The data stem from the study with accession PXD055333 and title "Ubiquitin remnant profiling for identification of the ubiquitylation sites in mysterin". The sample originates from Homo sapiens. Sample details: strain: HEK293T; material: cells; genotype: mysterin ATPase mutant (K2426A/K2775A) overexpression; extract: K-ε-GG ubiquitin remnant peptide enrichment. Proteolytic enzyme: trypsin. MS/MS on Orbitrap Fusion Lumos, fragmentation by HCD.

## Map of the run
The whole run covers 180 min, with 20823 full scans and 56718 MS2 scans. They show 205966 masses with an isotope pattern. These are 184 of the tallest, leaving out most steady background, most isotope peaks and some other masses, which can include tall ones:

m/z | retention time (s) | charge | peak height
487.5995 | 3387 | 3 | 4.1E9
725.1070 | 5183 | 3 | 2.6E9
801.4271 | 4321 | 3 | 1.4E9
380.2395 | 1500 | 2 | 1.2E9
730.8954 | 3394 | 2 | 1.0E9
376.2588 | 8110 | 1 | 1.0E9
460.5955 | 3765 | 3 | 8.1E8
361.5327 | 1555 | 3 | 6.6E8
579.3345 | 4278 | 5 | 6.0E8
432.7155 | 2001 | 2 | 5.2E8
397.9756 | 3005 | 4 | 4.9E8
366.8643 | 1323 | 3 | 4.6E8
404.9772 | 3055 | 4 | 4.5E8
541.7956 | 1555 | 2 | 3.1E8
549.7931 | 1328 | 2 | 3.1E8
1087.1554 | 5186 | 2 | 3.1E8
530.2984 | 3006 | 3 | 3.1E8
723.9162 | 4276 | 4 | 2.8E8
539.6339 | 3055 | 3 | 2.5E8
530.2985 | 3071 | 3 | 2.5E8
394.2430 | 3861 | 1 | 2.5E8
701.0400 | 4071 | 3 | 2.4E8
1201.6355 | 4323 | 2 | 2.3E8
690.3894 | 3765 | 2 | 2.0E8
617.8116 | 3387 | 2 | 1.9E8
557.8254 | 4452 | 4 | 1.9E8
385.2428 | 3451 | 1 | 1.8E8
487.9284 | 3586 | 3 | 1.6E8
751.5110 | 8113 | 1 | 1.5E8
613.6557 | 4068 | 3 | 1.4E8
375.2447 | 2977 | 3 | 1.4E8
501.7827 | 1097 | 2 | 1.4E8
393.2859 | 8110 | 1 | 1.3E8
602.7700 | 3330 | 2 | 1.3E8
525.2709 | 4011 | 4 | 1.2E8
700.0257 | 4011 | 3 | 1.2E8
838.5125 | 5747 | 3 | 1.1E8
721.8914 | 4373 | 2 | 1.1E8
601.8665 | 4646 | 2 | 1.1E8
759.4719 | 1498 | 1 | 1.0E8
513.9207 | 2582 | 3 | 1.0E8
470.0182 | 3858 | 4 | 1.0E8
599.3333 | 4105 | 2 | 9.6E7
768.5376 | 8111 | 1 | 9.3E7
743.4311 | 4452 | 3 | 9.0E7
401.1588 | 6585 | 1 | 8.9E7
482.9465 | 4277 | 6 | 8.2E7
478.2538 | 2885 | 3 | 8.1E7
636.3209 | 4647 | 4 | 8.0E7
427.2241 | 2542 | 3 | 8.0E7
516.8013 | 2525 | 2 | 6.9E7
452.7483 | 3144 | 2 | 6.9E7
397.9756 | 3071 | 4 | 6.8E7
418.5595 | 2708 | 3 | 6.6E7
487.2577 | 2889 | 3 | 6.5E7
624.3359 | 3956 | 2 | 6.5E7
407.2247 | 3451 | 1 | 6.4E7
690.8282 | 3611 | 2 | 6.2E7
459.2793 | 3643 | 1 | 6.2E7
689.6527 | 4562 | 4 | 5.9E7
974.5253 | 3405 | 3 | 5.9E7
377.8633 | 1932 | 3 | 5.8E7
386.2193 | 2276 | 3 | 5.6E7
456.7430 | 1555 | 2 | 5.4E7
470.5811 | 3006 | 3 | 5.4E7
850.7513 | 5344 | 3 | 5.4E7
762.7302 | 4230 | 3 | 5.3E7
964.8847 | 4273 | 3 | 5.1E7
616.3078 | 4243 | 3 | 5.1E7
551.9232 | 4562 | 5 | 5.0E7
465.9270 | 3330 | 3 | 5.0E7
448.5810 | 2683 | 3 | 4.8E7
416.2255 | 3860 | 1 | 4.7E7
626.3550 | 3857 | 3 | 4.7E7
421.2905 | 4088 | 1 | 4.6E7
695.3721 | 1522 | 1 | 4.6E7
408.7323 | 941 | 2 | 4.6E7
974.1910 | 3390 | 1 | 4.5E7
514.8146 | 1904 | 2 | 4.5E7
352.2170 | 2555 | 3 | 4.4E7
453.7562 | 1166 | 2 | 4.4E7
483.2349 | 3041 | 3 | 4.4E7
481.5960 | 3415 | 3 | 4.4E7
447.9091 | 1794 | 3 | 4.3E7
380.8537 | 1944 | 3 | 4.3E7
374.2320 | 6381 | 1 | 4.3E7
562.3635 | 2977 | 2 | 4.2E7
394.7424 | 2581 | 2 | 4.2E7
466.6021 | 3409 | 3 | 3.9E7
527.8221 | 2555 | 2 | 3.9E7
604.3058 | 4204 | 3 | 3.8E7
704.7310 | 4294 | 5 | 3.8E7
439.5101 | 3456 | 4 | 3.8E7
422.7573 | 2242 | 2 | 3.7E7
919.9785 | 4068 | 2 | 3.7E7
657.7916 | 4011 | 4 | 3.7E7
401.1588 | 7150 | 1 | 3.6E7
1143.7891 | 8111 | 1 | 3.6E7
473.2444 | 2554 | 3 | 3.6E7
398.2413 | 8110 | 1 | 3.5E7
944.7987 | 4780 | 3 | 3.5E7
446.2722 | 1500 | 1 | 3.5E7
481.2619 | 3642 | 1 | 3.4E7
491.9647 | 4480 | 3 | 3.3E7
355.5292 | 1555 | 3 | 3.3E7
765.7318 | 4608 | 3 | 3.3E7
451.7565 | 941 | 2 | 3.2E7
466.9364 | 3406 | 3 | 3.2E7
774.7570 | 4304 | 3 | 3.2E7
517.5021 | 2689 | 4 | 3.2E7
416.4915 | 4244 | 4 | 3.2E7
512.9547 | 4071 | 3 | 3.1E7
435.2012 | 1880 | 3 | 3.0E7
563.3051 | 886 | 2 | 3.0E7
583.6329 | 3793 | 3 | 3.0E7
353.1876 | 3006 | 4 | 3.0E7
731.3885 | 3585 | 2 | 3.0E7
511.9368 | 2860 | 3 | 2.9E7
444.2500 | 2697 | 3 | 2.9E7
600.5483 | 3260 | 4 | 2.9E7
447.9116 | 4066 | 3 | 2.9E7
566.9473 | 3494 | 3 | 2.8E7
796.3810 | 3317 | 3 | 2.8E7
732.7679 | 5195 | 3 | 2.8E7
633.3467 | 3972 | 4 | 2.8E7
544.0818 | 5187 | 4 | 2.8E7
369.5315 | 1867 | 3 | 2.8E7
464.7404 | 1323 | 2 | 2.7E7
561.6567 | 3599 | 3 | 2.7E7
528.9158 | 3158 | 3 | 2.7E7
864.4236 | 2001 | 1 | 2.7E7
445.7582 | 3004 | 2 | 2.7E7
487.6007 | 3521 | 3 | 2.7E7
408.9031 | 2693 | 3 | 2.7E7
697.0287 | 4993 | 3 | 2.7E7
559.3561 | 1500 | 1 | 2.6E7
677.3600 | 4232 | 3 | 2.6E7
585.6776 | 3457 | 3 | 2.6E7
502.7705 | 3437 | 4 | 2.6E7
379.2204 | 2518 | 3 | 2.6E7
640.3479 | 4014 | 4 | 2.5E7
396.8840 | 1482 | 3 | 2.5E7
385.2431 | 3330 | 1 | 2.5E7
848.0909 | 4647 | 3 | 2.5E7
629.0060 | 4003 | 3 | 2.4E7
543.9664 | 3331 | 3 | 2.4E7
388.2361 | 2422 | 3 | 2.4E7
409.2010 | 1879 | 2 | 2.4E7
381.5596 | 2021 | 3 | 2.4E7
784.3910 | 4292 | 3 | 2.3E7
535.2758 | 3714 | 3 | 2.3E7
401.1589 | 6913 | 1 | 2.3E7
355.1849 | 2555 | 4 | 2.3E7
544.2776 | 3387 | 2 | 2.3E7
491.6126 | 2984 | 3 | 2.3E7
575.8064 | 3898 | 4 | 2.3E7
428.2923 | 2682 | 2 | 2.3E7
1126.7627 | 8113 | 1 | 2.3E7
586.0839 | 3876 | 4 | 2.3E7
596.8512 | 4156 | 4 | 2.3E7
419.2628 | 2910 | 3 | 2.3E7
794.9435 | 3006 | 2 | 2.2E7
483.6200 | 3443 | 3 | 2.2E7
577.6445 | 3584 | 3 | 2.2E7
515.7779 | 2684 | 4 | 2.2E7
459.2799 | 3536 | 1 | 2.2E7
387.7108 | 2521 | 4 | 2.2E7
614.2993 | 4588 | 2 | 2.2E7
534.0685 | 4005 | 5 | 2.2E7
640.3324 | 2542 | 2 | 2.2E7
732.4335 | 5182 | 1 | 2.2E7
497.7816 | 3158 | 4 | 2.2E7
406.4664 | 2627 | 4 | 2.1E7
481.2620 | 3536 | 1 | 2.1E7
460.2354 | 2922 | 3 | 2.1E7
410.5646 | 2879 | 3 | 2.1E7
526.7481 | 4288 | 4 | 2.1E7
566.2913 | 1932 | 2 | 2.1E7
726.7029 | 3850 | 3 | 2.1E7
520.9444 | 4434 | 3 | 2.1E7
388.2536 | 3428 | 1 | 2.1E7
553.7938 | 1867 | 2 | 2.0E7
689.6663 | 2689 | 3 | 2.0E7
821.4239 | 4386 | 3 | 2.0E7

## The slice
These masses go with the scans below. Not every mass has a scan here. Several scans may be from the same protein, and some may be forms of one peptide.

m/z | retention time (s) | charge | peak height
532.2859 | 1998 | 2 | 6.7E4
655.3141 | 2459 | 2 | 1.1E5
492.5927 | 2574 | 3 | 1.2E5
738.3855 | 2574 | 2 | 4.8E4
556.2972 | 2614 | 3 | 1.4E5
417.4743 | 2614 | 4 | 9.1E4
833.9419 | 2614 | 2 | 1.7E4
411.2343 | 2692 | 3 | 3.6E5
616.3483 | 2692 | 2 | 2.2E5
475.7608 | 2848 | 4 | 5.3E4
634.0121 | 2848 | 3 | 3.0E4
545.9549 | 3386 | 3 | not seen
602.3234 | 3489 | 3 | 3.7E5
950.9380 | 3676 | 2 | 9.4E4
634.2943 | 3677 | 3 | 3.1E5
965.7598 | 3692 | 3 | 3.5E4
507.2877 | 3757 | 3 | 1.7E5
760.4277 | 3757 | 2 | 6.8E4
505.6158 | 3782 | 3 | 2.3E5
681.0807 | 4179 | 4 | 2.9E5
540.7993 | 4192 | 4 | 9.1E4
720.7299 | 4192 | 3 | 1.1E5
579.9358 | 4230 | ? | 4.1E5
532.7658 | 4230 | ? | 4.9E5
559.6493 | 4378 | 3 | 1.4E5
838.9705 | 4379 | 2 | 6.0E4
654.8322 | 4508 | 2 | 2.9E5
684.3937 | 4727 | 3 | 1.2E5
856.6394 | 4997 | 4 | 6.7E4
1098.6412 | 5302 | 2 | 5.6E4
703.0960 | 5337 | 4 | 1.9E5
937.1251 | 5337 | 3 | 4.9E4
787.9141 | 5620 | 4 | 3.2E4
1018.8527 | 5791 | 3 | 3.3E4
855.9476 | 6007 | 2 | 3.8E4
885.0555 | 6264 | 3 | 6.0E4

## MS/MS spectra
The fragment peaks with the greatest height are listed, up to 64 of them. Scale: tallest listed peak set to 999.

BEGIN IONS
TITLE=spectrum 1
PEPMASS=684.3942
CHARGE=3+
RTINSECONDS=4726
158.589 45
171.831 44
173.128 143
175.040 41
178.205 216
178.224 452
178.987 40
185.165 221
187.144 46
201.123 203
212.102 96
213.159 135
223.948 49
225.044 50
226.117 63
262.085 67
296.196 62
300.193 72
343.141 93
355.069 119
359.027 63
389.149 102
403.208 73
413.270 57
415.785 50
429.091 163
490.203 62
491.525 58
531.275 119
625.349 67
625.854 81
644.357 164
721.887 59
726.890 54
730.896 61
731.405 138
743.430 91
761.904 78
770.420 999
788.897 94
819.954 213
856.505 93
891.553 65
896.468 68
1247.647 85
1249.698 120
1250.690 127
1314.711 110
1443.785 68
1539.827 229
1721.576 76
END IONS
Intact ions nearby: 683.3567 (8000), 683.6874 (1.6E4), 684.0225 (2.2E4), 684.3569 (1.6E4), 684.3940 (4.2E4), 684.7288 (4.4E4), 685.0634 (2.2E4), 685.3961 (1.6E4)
Ion assignments:
y3 +MPR	403.208
y4 +Q	531.275
y5 +L	644.357
y6 +V	743.430
y7 +L	856.505
y10 +DTK(gg)	1314.711
y11^2 +Q	721.887
y12 +P	1539.827
y12^2	770.420
y13^2 +V	819.954
b2 +IV	213.159
b4 +TV	413.270
y12-17^2	761.904
b3-18	296.196
a2	185.165
internal VT-28	173.128
internal VT	201.123
internal PQ	226.117
internal VTV	300.193
Sequence: IVTVVPQDTK(gg)LVLQMPR (99%)

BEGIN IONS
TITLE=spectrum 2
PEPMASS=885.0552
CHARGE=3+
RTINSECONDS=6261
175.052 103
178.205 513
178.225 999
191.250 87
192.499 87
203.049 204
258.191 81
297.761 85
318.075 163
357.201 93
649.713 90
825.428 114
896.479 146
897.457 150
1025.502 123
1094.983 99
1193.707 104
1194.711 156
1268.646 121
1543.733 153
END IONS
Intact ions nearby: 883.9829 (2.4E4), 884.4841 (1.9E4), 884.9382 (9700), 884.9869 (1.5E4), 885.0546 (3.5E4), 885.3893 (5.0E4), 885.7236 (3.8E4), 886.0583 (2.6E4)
Ion assignments:
y6	825.428
y7 +A	896.479
y8 +E	1025.502
y11 +EFK(gg)	1543.733
b1 +(ac)-C(cam)	203.049
b2 +D	318.075
a1	175.052
Sequence: (ac)-C(cam)DFTEDQTAEFK(gg)EAFQLFDR (90%)

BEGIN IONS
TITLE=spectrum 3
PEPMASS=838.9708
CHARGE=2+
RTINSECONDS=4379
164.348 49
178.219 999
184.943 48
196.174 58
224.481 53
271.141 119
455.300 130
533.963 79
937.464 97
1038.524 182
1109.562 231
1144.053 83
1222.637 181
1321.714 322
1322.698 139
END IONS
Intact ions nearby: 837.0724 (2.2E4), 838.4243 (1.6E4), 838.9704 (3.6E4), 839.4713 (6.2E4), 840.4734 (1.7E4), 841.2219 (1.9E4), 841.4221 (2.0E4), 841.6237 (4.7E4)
Ion assignments:
y10	1038.524
y11 +A	1109.562
y12 +L	1222.637
y13 +V	1321.714
b3 +LK(gg)V	455.300
Sequence: LK(gg)VLATAFDTTLGGR (90%)

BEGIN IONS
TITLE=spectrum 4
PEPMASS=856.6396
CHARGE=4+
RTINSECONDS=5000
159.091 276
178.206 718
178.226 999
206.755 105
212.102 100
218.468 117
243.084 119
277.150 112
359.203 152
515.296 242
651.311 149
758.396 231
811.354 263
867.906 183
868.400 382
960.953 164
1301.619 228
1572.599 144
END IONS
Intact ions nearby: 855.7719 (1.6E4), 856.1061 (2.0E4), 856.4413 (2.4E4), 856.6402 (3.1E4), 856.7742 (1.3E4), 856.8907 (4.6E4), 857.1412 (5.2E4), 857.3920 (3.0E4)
Ion assignments:
y3 +SPR	359.203
y5 +GV	515.296
y7 +GW	758.396
y12	1301.619
y12^2	651.311
b13^2	811.354
b14^2 +L	867.906
b15^2 +W	960.953
immonium W	159.091
Sequence: K(gg)QEVPHDGPMC(cam)DLLWSDPEDTTGWGVSPR (90%)

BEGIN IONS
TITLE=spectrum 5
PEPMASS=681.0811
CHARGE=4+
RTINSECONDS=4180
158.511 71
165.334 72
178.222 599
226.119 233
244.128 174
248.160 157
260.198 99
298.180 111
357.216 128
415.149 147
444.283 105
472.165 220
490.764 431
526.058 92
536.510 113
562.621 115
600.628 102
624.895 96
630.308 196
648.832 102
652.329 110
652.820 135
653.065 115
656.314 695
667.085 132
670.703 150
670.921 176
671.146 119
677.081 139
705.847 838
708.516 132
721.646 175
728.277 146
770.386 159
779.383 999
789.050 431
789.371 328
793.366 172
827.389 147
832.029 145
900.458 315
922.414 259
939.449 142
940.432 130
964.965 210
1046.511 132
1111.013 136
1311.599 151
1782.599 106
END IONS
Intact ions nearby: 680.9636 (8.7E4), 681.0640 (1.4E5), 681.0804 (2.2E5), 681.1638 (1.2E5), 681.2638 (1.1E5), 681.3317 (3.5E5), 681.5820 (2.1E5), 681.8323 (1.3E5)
Ion assignments:
y2 +LK	260.198
y5^2 +SFT	298.180
y8^2 +DRN	490.764
y13^2	779.383
y14^2 +K(gg)	900.458
y14^3	600.628
y15^2 +E	964.965
y16^2 +Y	1046.511
y17^2 +E	1111.013
y19^3 +SG	789.050
b2 +DK	244.128
b3 +L	357.216
b6 +SGE	630.308
b7 +Y	793.366
b8 +E	922.414
b10 +K(gg)F	1311.599
b10^2	656.314
b11^2 +V	705.847
y13-18^2	770.386
b2-18	226.119
Sequence: DKLSGEYEK(gg)FVSEDDRNSFTLK (99%)

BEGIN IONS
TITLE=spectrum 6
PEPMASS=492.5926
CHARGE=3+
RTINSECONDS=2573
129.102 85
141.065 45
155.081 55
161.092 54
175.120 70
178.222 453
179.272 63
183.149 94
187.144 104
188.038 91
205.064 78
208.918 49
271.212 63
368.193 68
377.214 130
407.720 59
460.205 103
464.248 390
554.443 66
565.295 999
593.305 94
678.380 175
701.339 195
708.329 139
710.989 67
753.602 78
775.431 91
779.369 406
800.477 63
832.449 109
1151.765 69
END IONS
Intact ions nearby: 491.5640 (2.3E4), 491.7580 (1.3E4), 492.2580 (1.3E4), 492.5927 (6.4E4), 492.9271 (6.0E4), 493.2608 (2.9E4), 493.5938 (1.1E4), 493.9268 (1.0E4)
Ion assignments:
y1 +R	175.120
y3 +TT	377.214
y4 +S	464.248
y5 +T	565.295
y6 +I	678.380
y7 +P	775.431
y8 +G	832.449
b6	701.339
y8-18^2	407.720
internal GP	155.081
Sequence: AGLK(gg)C(cam)GPITSTTR (99%)

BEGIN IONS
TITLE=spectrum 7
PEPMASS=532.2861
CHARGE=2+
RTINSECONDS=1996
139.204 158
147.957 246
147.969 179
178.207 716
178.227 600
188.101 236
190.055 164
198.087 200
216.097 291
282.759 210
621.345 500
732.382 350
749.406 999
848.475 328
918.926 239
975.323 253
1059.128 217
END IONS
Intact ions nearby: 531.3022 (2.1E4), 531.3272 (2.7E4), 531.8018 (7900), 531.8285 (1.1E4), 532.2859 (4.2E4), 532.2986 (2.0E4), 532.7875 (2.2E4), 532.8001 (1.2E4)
Ion assignments:
y4	621.345
y5 +Q	749.406
y6 +V	848.475
b2 +NT	216.097
y5-17	732.382
b2-18	198.087
a2	188.101
Sequence: NTVQGFK(gg)R (90%)

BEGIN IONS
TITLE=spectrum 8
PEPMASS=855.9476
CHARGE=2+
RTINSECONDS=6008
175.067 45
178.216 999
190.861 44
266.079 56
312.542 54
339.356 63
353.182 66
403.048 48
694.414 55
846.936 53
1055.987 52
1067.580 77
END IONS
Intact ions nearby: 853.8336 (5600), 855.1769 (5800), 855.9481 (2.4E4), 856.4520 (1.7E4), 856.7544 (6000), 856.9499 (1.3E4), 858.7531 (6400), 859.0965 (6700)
Ion assignments:
y6	694.414
y8 +MK(gg)	1067.580
b3 +(pyro)-QIQ	353.182
precursor-18^2	846.936
Sequence: (pyro)-QIQQYMK(gg)IISSFK (90%)

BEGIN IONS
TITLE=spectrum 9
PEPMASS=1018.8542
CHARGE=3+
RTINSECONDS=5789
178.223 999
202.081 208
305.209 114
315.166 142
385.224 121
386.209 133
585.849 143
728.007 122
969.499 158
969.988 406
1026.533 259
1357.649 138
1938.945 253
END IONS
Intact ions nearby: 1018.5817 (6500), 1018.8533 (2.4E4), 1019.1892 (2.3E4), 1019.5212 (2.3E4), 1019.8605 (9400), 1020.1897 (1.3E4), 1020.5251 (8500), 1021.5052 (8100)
Ion assignments:
y16^2	969.499
b2 +SN	202.081
b3 +L	315.166
b4 +A	386.209
Sequence: SNLAYDIVQLPTGLTGIK(gg)VTYMEEER (60%)

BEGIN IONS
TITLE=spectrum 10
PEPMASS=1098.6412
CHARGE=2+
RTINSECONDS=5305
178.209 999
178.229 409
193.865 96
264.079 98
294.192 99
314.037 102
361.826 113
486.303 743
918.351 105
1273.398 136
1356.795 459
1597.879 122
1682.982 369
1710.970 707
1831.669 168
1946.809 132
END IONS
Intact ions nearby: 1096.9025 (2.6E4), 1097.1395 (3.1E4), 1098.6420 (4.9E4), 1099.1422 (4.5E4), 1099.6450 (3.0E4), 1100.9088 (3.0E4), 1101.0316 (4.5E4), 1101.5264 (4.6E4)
Ion assignments: none
Sequence: no reliable match

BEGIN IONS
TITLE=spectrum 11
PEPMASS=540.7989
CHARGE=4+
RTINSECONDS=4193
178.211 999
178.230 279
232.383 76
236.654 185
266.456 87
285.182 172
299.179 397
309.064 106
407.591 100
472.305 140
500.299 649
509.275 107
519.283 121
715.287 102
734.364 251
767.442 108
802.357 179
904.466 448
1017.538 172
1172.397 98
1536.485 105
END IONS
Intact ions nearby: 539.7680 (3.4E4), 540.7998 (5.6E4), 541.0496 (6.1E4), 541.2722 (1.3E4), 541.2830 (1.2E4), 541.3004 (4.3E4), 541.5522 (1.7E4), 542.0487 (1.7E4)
Ion assignments:
y5	734.364
y7 +GI	904.466
y8 +L	1017.538
y8^2	509.275
b4	500.299
b5^2 +P	299.179
b7 +LG	767.442
a4	472.305
Sequence: FRPVPLGQTFLGIK(gg)C(cam)ANK (85%)

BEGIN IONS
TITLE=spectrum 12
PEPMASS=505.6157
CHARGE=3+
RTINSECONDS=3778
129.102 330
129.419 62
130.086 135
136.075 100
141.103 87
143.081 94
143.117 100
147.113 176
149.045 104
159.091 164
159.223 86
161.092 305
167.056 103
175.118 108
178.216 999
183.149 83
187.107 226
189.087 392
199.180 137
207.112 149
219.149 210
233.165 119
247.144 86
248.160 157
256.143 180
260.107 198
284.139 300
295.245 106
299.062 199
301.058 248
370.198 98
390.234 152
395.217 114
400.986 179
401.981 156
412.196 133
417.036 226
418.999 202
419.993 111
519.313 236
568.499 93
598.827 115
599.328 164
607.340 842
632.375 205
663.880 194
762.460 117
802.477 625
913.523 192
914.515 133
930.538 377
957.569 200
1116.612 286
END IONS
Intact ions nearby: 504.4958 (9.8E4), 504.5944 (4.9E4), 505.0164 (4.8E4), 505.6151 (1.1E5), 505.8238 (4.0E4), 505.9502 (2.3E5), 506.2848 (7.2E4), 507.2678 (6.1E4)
Ion assignments:
y1 +K	147.113
y2 +T	248.160
y4 +AA	390.234
y5 +K(gg)	632.375
y7 +GL	802.477
y8 +Q	930.538
y9 +W	1116.612
y10^2 +P	607.340
y11^2 +L	663.880
b2 +TS	189.087
b10^2	598.827
y1-18	129.102
y1-17	130.086
y4-17^2	187.107
a2	161.092
internal AA	143.081
internal PW-28	256.143
internal PW	284.139
internal PWQ	412.196
immonium W	159.091
b10^2 13C	599.328
Sequence: TSLPWQGLK(gg)AATK (99%)

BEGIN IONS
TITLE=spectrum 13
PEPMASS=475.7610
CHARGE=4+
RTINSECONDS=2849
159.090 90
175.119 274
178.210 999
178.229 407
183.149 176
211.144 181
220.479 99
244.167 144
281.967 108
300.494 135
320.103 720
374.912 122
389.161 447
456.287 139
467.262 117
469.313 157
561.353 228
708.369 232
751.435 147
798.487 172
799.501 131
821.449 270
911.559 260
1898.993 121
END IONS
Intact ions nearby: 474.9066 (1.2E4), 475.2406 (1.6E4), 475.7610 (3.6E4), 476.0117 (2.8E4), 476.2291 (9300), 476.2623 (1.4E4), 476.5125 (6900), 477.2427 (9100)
Ion assignments:
y2 +PK	244.167
y4 +PK	469.313
y6 +SK(gg)	798.487
y7 +I	911.559
y7^2	456.287
y9^2 +PI	561.353
Sequence: ELTSTC(cam)SPIISK(gg)PKPK (85%)

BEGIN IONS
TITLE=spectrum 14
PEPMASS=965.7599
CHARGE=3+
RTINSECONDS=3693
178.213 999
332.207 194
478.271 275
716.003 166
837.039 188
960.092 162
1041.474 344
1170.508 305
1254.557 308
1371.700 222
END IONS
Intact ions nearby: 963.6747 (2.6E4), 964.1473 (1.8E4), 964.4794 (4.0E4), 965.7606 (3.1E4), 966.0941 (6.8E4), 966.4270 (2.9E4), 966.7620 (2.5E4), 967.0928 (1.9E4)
Ion assignments:
y4	478.271
y18^2	1041.474
y20^2 +EE	1170.508
y22^2 +PA	1254.557
precursor-17^3	960.092
Sequence: WNSPAEEGSSDC(cam)EVFSK(gg)NHAAPFSK (60%)

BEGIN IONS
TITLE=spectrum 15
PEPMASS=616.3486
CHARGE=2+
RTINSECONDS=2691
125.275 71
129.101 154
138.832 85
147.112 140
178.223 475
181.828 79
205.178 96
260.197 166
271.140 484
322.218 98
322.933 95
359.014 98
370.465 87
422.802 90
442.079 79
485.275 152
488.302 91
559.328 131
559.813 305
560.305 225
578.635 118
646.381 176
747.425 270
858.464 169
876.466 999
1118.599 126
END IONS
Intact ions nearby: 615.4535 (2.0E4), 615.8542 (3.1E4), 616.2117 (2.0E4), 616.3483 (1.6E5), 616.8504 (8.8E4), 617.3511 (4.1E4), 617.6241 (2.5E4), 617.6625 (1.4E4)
Ion assignments:
y1 +K	147.112
y2 +L	260.197
y6	646.381
y7 +T	747.425
y8 +E	876.466
y9 +K(gg)	1118.599
y9^2	559.813
b3 +LK(gg)E	485.275
y1-18	129.101
y8-18	858.464
Sequence: LK(gg)ETAESVLK (99%)

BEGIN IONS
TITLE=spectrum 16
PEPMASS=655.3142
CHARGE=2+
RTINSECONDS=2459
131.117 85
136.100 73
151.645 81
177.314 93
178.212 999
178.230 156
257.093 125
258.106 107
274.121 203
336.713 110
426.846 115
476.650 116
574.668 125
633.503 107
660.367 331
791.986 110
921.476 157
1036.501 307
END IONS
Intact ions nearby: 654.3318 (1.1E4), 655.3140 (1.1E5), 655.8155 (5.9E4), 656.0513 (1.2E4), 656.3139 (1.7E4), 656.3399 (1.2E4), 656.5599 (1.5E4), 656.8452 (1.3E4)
Ion assignments:
y5	660.367
y7 +FN	921.476
y8 +D	1036.501
b2 +LC(cam)	274.121
Sequence: LC(cam)DFNPK(gg)SSK (65%) or LC(cam)DFNPKSSK(gg) (25%)
Positional isomers that this scan does not fully resolve.

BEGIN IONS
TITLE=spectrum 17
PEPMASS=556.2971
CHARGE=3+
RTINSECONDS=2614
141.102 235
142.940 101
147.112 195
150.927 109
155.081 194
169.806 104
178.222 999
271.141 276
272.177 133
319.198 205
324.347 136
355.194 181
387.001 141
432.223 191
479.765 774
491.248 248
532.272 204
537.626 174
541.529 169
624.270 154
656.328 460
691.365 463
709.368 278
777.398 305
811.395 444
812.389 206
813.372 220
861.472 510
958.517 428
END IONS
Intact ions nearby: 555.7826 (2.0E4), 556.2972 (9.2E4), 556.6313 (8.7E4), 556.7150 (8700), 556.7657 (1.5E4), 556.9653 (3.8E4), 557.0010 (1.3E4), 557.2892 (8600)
Ion assignments:
y1 +K	147.112
y3 +TA	319.198
y5 +GD	491.248
y7 +SI	691.365
y9 +GL	861.472
y10 +P	958.517
y10^2	479.765
y13^2 +SEH	656.328
y14^2 +K(gg)	777.398
b5	709.368
b7^2 +PG	432.223
b9^2 +LS	532.272
internal PG	155.081
Sequence: IK(gg)SEHPGLSIGDTAK (99%)

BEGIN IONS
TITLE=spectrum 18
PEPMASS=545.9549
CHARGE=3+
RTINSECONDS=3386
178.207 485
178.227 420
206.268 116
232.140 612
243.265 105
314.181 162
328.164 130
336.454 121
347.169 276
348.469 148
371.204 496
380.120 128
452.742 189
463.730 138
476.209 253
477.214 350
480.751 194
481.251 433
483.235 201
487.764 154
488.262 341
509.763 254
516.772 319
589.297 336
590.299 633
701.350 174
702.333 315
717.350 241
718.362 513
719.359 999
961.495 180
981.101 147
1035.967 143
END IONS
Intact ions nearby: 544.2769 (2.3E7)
Ion assignments: none
Sequence: no confident match

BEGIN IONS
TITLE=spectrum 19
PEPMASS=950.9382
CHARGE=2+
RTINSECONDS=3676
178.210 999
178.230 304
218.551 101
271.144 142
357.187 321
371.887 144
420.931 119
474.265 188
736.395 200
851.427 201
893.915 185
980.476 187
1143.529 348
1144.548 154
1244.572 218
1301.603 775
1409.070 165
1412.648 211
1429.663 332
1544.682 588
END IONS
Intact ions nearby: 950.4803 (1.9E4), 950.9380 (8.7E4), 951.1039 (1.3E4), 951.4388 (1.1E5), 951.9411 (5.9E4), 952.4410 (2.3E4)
Ion assignments:
y4	474.265
y6 +YV	736.395
y7 +D	851.427
y8 +E	980.476
y9 +Y	1143.529
y10 +T	1244.572
y11 +G	1301.603
y12 +Q	1429.663
y13 +D	1544.682
y14^2 +K(gg)	893.915
b2 +NK(gg)	357.187
y12-17	1412.648
Sequence: NK(gg)DQGTYEDYVEGLR (99%)

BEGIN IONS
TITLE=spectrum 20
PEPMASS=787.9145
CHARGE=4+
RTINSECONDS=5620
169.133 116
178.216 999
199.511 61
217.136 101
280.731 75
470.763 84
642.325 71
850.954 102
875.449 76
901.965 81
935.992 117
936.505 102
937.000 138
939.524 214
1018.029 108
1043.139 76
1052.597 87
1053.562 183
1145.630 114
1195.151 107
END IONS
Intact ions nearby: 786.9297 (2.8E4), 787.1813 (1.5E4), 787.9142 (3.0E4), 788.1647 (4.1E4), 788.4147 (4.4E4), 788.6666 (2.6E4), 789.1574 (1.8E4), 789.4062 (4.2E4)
Ion assignments:
y8	939.524
y9 +L	1052.597
y13^2	850.954
y15^2 +GI	935.992
a2	217.136
Sequence: LMNETTAVALAYGIYK(gg)QDLPALEEKPR (50%) or LMNETTAVALAYGIYKQDLPALEEK(gg)PR (10%)
Positional isomers that this scan does not fully resolve.

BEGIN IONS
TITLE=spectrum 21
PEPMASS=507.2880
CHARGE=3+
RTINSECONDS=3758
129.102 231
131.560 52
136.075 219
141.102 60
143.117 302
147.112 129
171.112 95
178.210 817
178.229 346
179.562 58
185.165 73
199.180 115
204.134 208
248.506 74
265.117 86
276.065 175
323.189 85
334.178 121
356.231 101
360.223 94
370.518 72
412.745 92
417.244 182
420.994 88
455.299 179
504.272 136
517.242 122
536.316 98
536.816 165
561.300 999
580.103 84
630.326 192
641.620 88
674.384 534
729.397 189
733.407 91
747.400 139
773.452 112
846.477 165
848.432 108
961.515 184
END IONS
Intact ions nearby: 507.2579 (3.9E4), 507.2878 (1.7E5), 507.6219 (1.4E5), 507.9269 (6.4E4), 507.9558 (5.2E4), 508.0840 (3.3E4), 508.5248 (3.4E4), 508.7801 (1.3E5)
Ion assignments:
y1 +K	147.112
y2 +G	204.134
y4 +GV	360.223
y5 +G	417.244
y6 +S	504.272
y7 +G	561.300
y8 +L	674.384
y9 +V	773.452
b5	747.400
b6 +V	846.477
y1-18	129.102
b3-18	517.242
b4-18	630.326
b5-18	729.397
a2	265.117
internal LG-28	143.117
internal LG	171.112
internal K(gg)L	356.231
internal K(gg)LV	455.299
immonium Y	136.075
Sequence: EYK(gg)LVVLGSGGVGK (99%)

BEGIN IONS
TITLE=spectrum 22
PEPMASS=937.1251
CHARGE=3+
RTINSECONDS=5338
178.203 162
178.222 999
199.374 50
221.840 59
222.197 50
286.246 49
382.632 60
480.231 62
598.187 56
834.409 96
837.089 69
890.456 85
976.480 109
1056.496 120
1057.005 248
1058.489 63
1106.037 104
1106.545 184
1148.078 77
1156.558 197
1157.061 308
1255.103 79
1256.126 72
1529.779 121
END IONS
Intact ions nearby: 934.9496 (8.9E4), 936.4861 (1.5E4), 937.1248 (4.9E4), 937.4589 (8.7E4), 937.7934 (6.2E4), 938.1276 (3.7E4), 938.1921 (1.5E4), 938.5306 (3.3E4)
Ion assignments:
y11	1529.779
y13^2 +IH	890.456
y15^2 +GD	976.480
y16^2 +C(cam)	1056.496
y17^2 +V	1106.037
y18^2 +T	1156.558
y16^2 13C	1057.005
y17^2 13C	1106.545
y18^2 13C	1157.061
Sequence: VDSPVTVC(cam)GDIHGQFYDLK(gg)ELFR (90%)

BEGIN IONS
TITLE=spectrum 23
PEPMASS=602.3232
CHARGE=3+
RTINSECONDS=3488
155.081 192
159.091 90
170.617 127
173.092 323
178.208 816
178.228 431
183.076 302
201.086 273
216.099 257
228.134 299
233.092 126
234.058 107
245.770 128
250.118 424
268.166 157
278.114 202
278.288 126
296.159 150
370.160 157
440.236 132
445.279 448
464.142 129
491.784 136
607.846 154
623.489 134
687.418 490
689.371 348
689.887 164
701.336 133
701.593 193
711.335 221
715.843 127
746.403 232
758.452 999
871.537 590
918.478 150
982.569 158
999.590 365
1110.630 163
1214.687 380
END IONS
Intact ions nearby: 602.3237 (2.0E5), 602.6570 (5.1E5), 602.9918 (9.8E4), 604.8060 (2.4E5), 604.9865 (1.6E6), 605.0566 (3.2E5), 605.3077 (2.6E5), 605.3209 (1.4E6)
Ion assignments:
y4	445.279
y5 +K(gg)	687.418
y6 +A	758.452
y7 +L	871.537
y8 +Q	999.590
y10 +SQ	1214.687
y10^2	607.846
y11^2 +Y	689.371
y12^2 +N	746.403
b2 +EA	201.086
y8-17	982.569
y8-17^2	491.784
y9-17	1110.630
b2-18	183.076
b3-18	296.159
a2	173.092
internal SQ	216.099
internal IN	228.134
internal NY-28	250.118
internal NY	278.114
Sequence: EAINYSQQLAK(gg)ANLK (90%) or EAINYSQQLAKANLK(gg) (10%)
Positional isomers that this scan does not fully resolve.

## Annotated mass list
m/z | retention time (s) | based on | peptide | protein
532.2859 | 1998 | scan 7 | NTVQGFK(gg)R | HSPA4
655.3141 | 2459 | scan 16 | LC(cam)DFNPK(gg)SSK (site uncertain) | CLTB (or a close relative)
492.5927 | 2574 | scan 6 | AGLK(gg)C(cam)GPITSTTR | ANKLE2
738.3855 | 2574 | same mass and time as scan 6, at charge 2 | AGLK(gg)C(cam)GPITSTTR | ANKLE2
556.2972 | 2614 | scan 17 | IK(gg)SEHPGLSIGDTAK | HMGB2
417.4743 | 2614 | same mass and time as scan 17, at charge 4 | IK(gg)SEHPGLSIGDTAK | HMGB2
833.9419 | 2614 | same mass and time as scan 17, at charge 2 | IK(gg)SEHPGLSIGDTAK | HMGB2
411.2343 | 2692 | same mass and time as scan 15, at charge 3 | LK(gg)ETAESVLK | HSPA4
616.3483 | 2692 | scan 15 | LK(gg)ETAESVLK | HSPA4
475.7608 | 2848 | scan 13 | ELTSTC(cam)SPIISK(gg)PKPK | HSPA4
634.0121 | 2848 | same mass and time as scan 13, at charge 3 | ELTSTC(cam)SPIISK(gg)PKPK | HSPA4
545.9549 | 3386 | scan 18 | unassigned | -
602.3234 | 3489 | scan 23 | EAINYSQQLAK(gg)ANLK (site uncertain) | CEP290
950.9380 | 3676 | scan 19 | NK(gg)DQGTYEDYVEGLR | MYL6
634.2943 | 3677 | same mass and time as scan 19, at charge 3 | NK(gg)DQGTYEDYVEGLR | MYL6
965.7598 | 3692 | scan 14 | WNSPAEEGSSDC(cam)EVFSK(gg)NHAAPFSK (uncertain) | HSPA4, if the peptide is right
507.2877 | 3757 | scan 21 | EYK(gg)LVVLGSGGVGK | RAP1B (or a close relative)
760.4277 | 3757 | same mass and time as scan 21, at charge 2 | EYK(gg)LVVLGSGGVGK | RAP1B (or a close relative)
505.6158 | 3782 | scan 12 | TSLPWQGLK(gg)AATK | CSNK1A1
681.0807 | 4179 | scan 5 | DKLSGEYEK(gg)FVSEDDRNSFTLK | HSPA4
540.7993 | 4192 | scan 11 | FRPVPLGQTFLGIK(gg)C(cam)ANK | ASCC3
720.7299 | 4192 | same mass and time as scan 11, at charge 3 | FRPVPLGQTFLGIK(gg)C(cam)ANK | ASCC3
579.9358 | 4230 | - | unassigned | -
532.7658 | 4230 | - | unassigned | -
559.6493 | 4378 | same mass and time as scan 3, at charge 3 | LK(gg)VLATAFDTTLGGR | HSPA4
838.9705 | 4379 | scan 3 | LK(gg)VLATAFDTTLGGR | HSPA4
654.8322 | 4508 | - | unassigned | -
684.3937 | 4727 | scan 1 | IVTVVPQDTK(gg)LVLQMPR | ELP1
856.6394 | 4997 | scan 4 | K(gg)QEVPHDGPMC(cam)DLLWSDPEDTTGWGVSPR | PPP4C
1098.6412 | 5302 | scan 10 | unassigned | -
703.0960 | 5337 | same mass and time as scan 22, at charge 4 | VDSPVTVC(cam)GDIHGQFYDLK(gg)ELFR | PPP4C
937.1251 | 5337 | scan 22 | VDSPVTVC(cam)GDIHGQFYDLK(gg)ELFR | PPP4C
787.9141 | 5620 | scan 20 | LMNETTAVALAYGIYK(gg)QDLPALEEKPR (uncertain) | HSPA4, if the peptide is right
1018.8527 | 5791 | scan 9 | SNLAYDIVQLPTGLTGIK(gg)VTYMEEER (uncertain) | HSPA4, if the peptide is right
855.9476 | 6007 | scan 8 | (pyro)-QIQQYMK(gg)IISSFK | HSPA4
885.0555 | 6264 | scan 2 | (ac)-C(cam)DFTEDQTAEFK(gg)EAFQLFDR | MYL6

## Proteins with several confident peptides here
- Scans 2 and 19: 2 peptides of Myosin light polypeptide 6 (MYL6, P60660). These scans cover residues 2-21 and 80-94 of its 151 residues.
- Scans 3, 5, 7, 8, 13 and 15: 6 peptides of Heat shock 70 kDa protein 4 (HSPA4, P34932). These scans cover residues 62-69, 125-134, 220-234, 630-651, 705-717 and 774-789 of its 840 residues. Scans 9, 14 and 20 may belong here too.
- Scans 4 and 22: 2 peptides of Serine/threonine-protein phosphatase 4 catalytic subunit (PPP4C, P60510). These scans cover residues 45-67 and 183-211 of its 307 residues.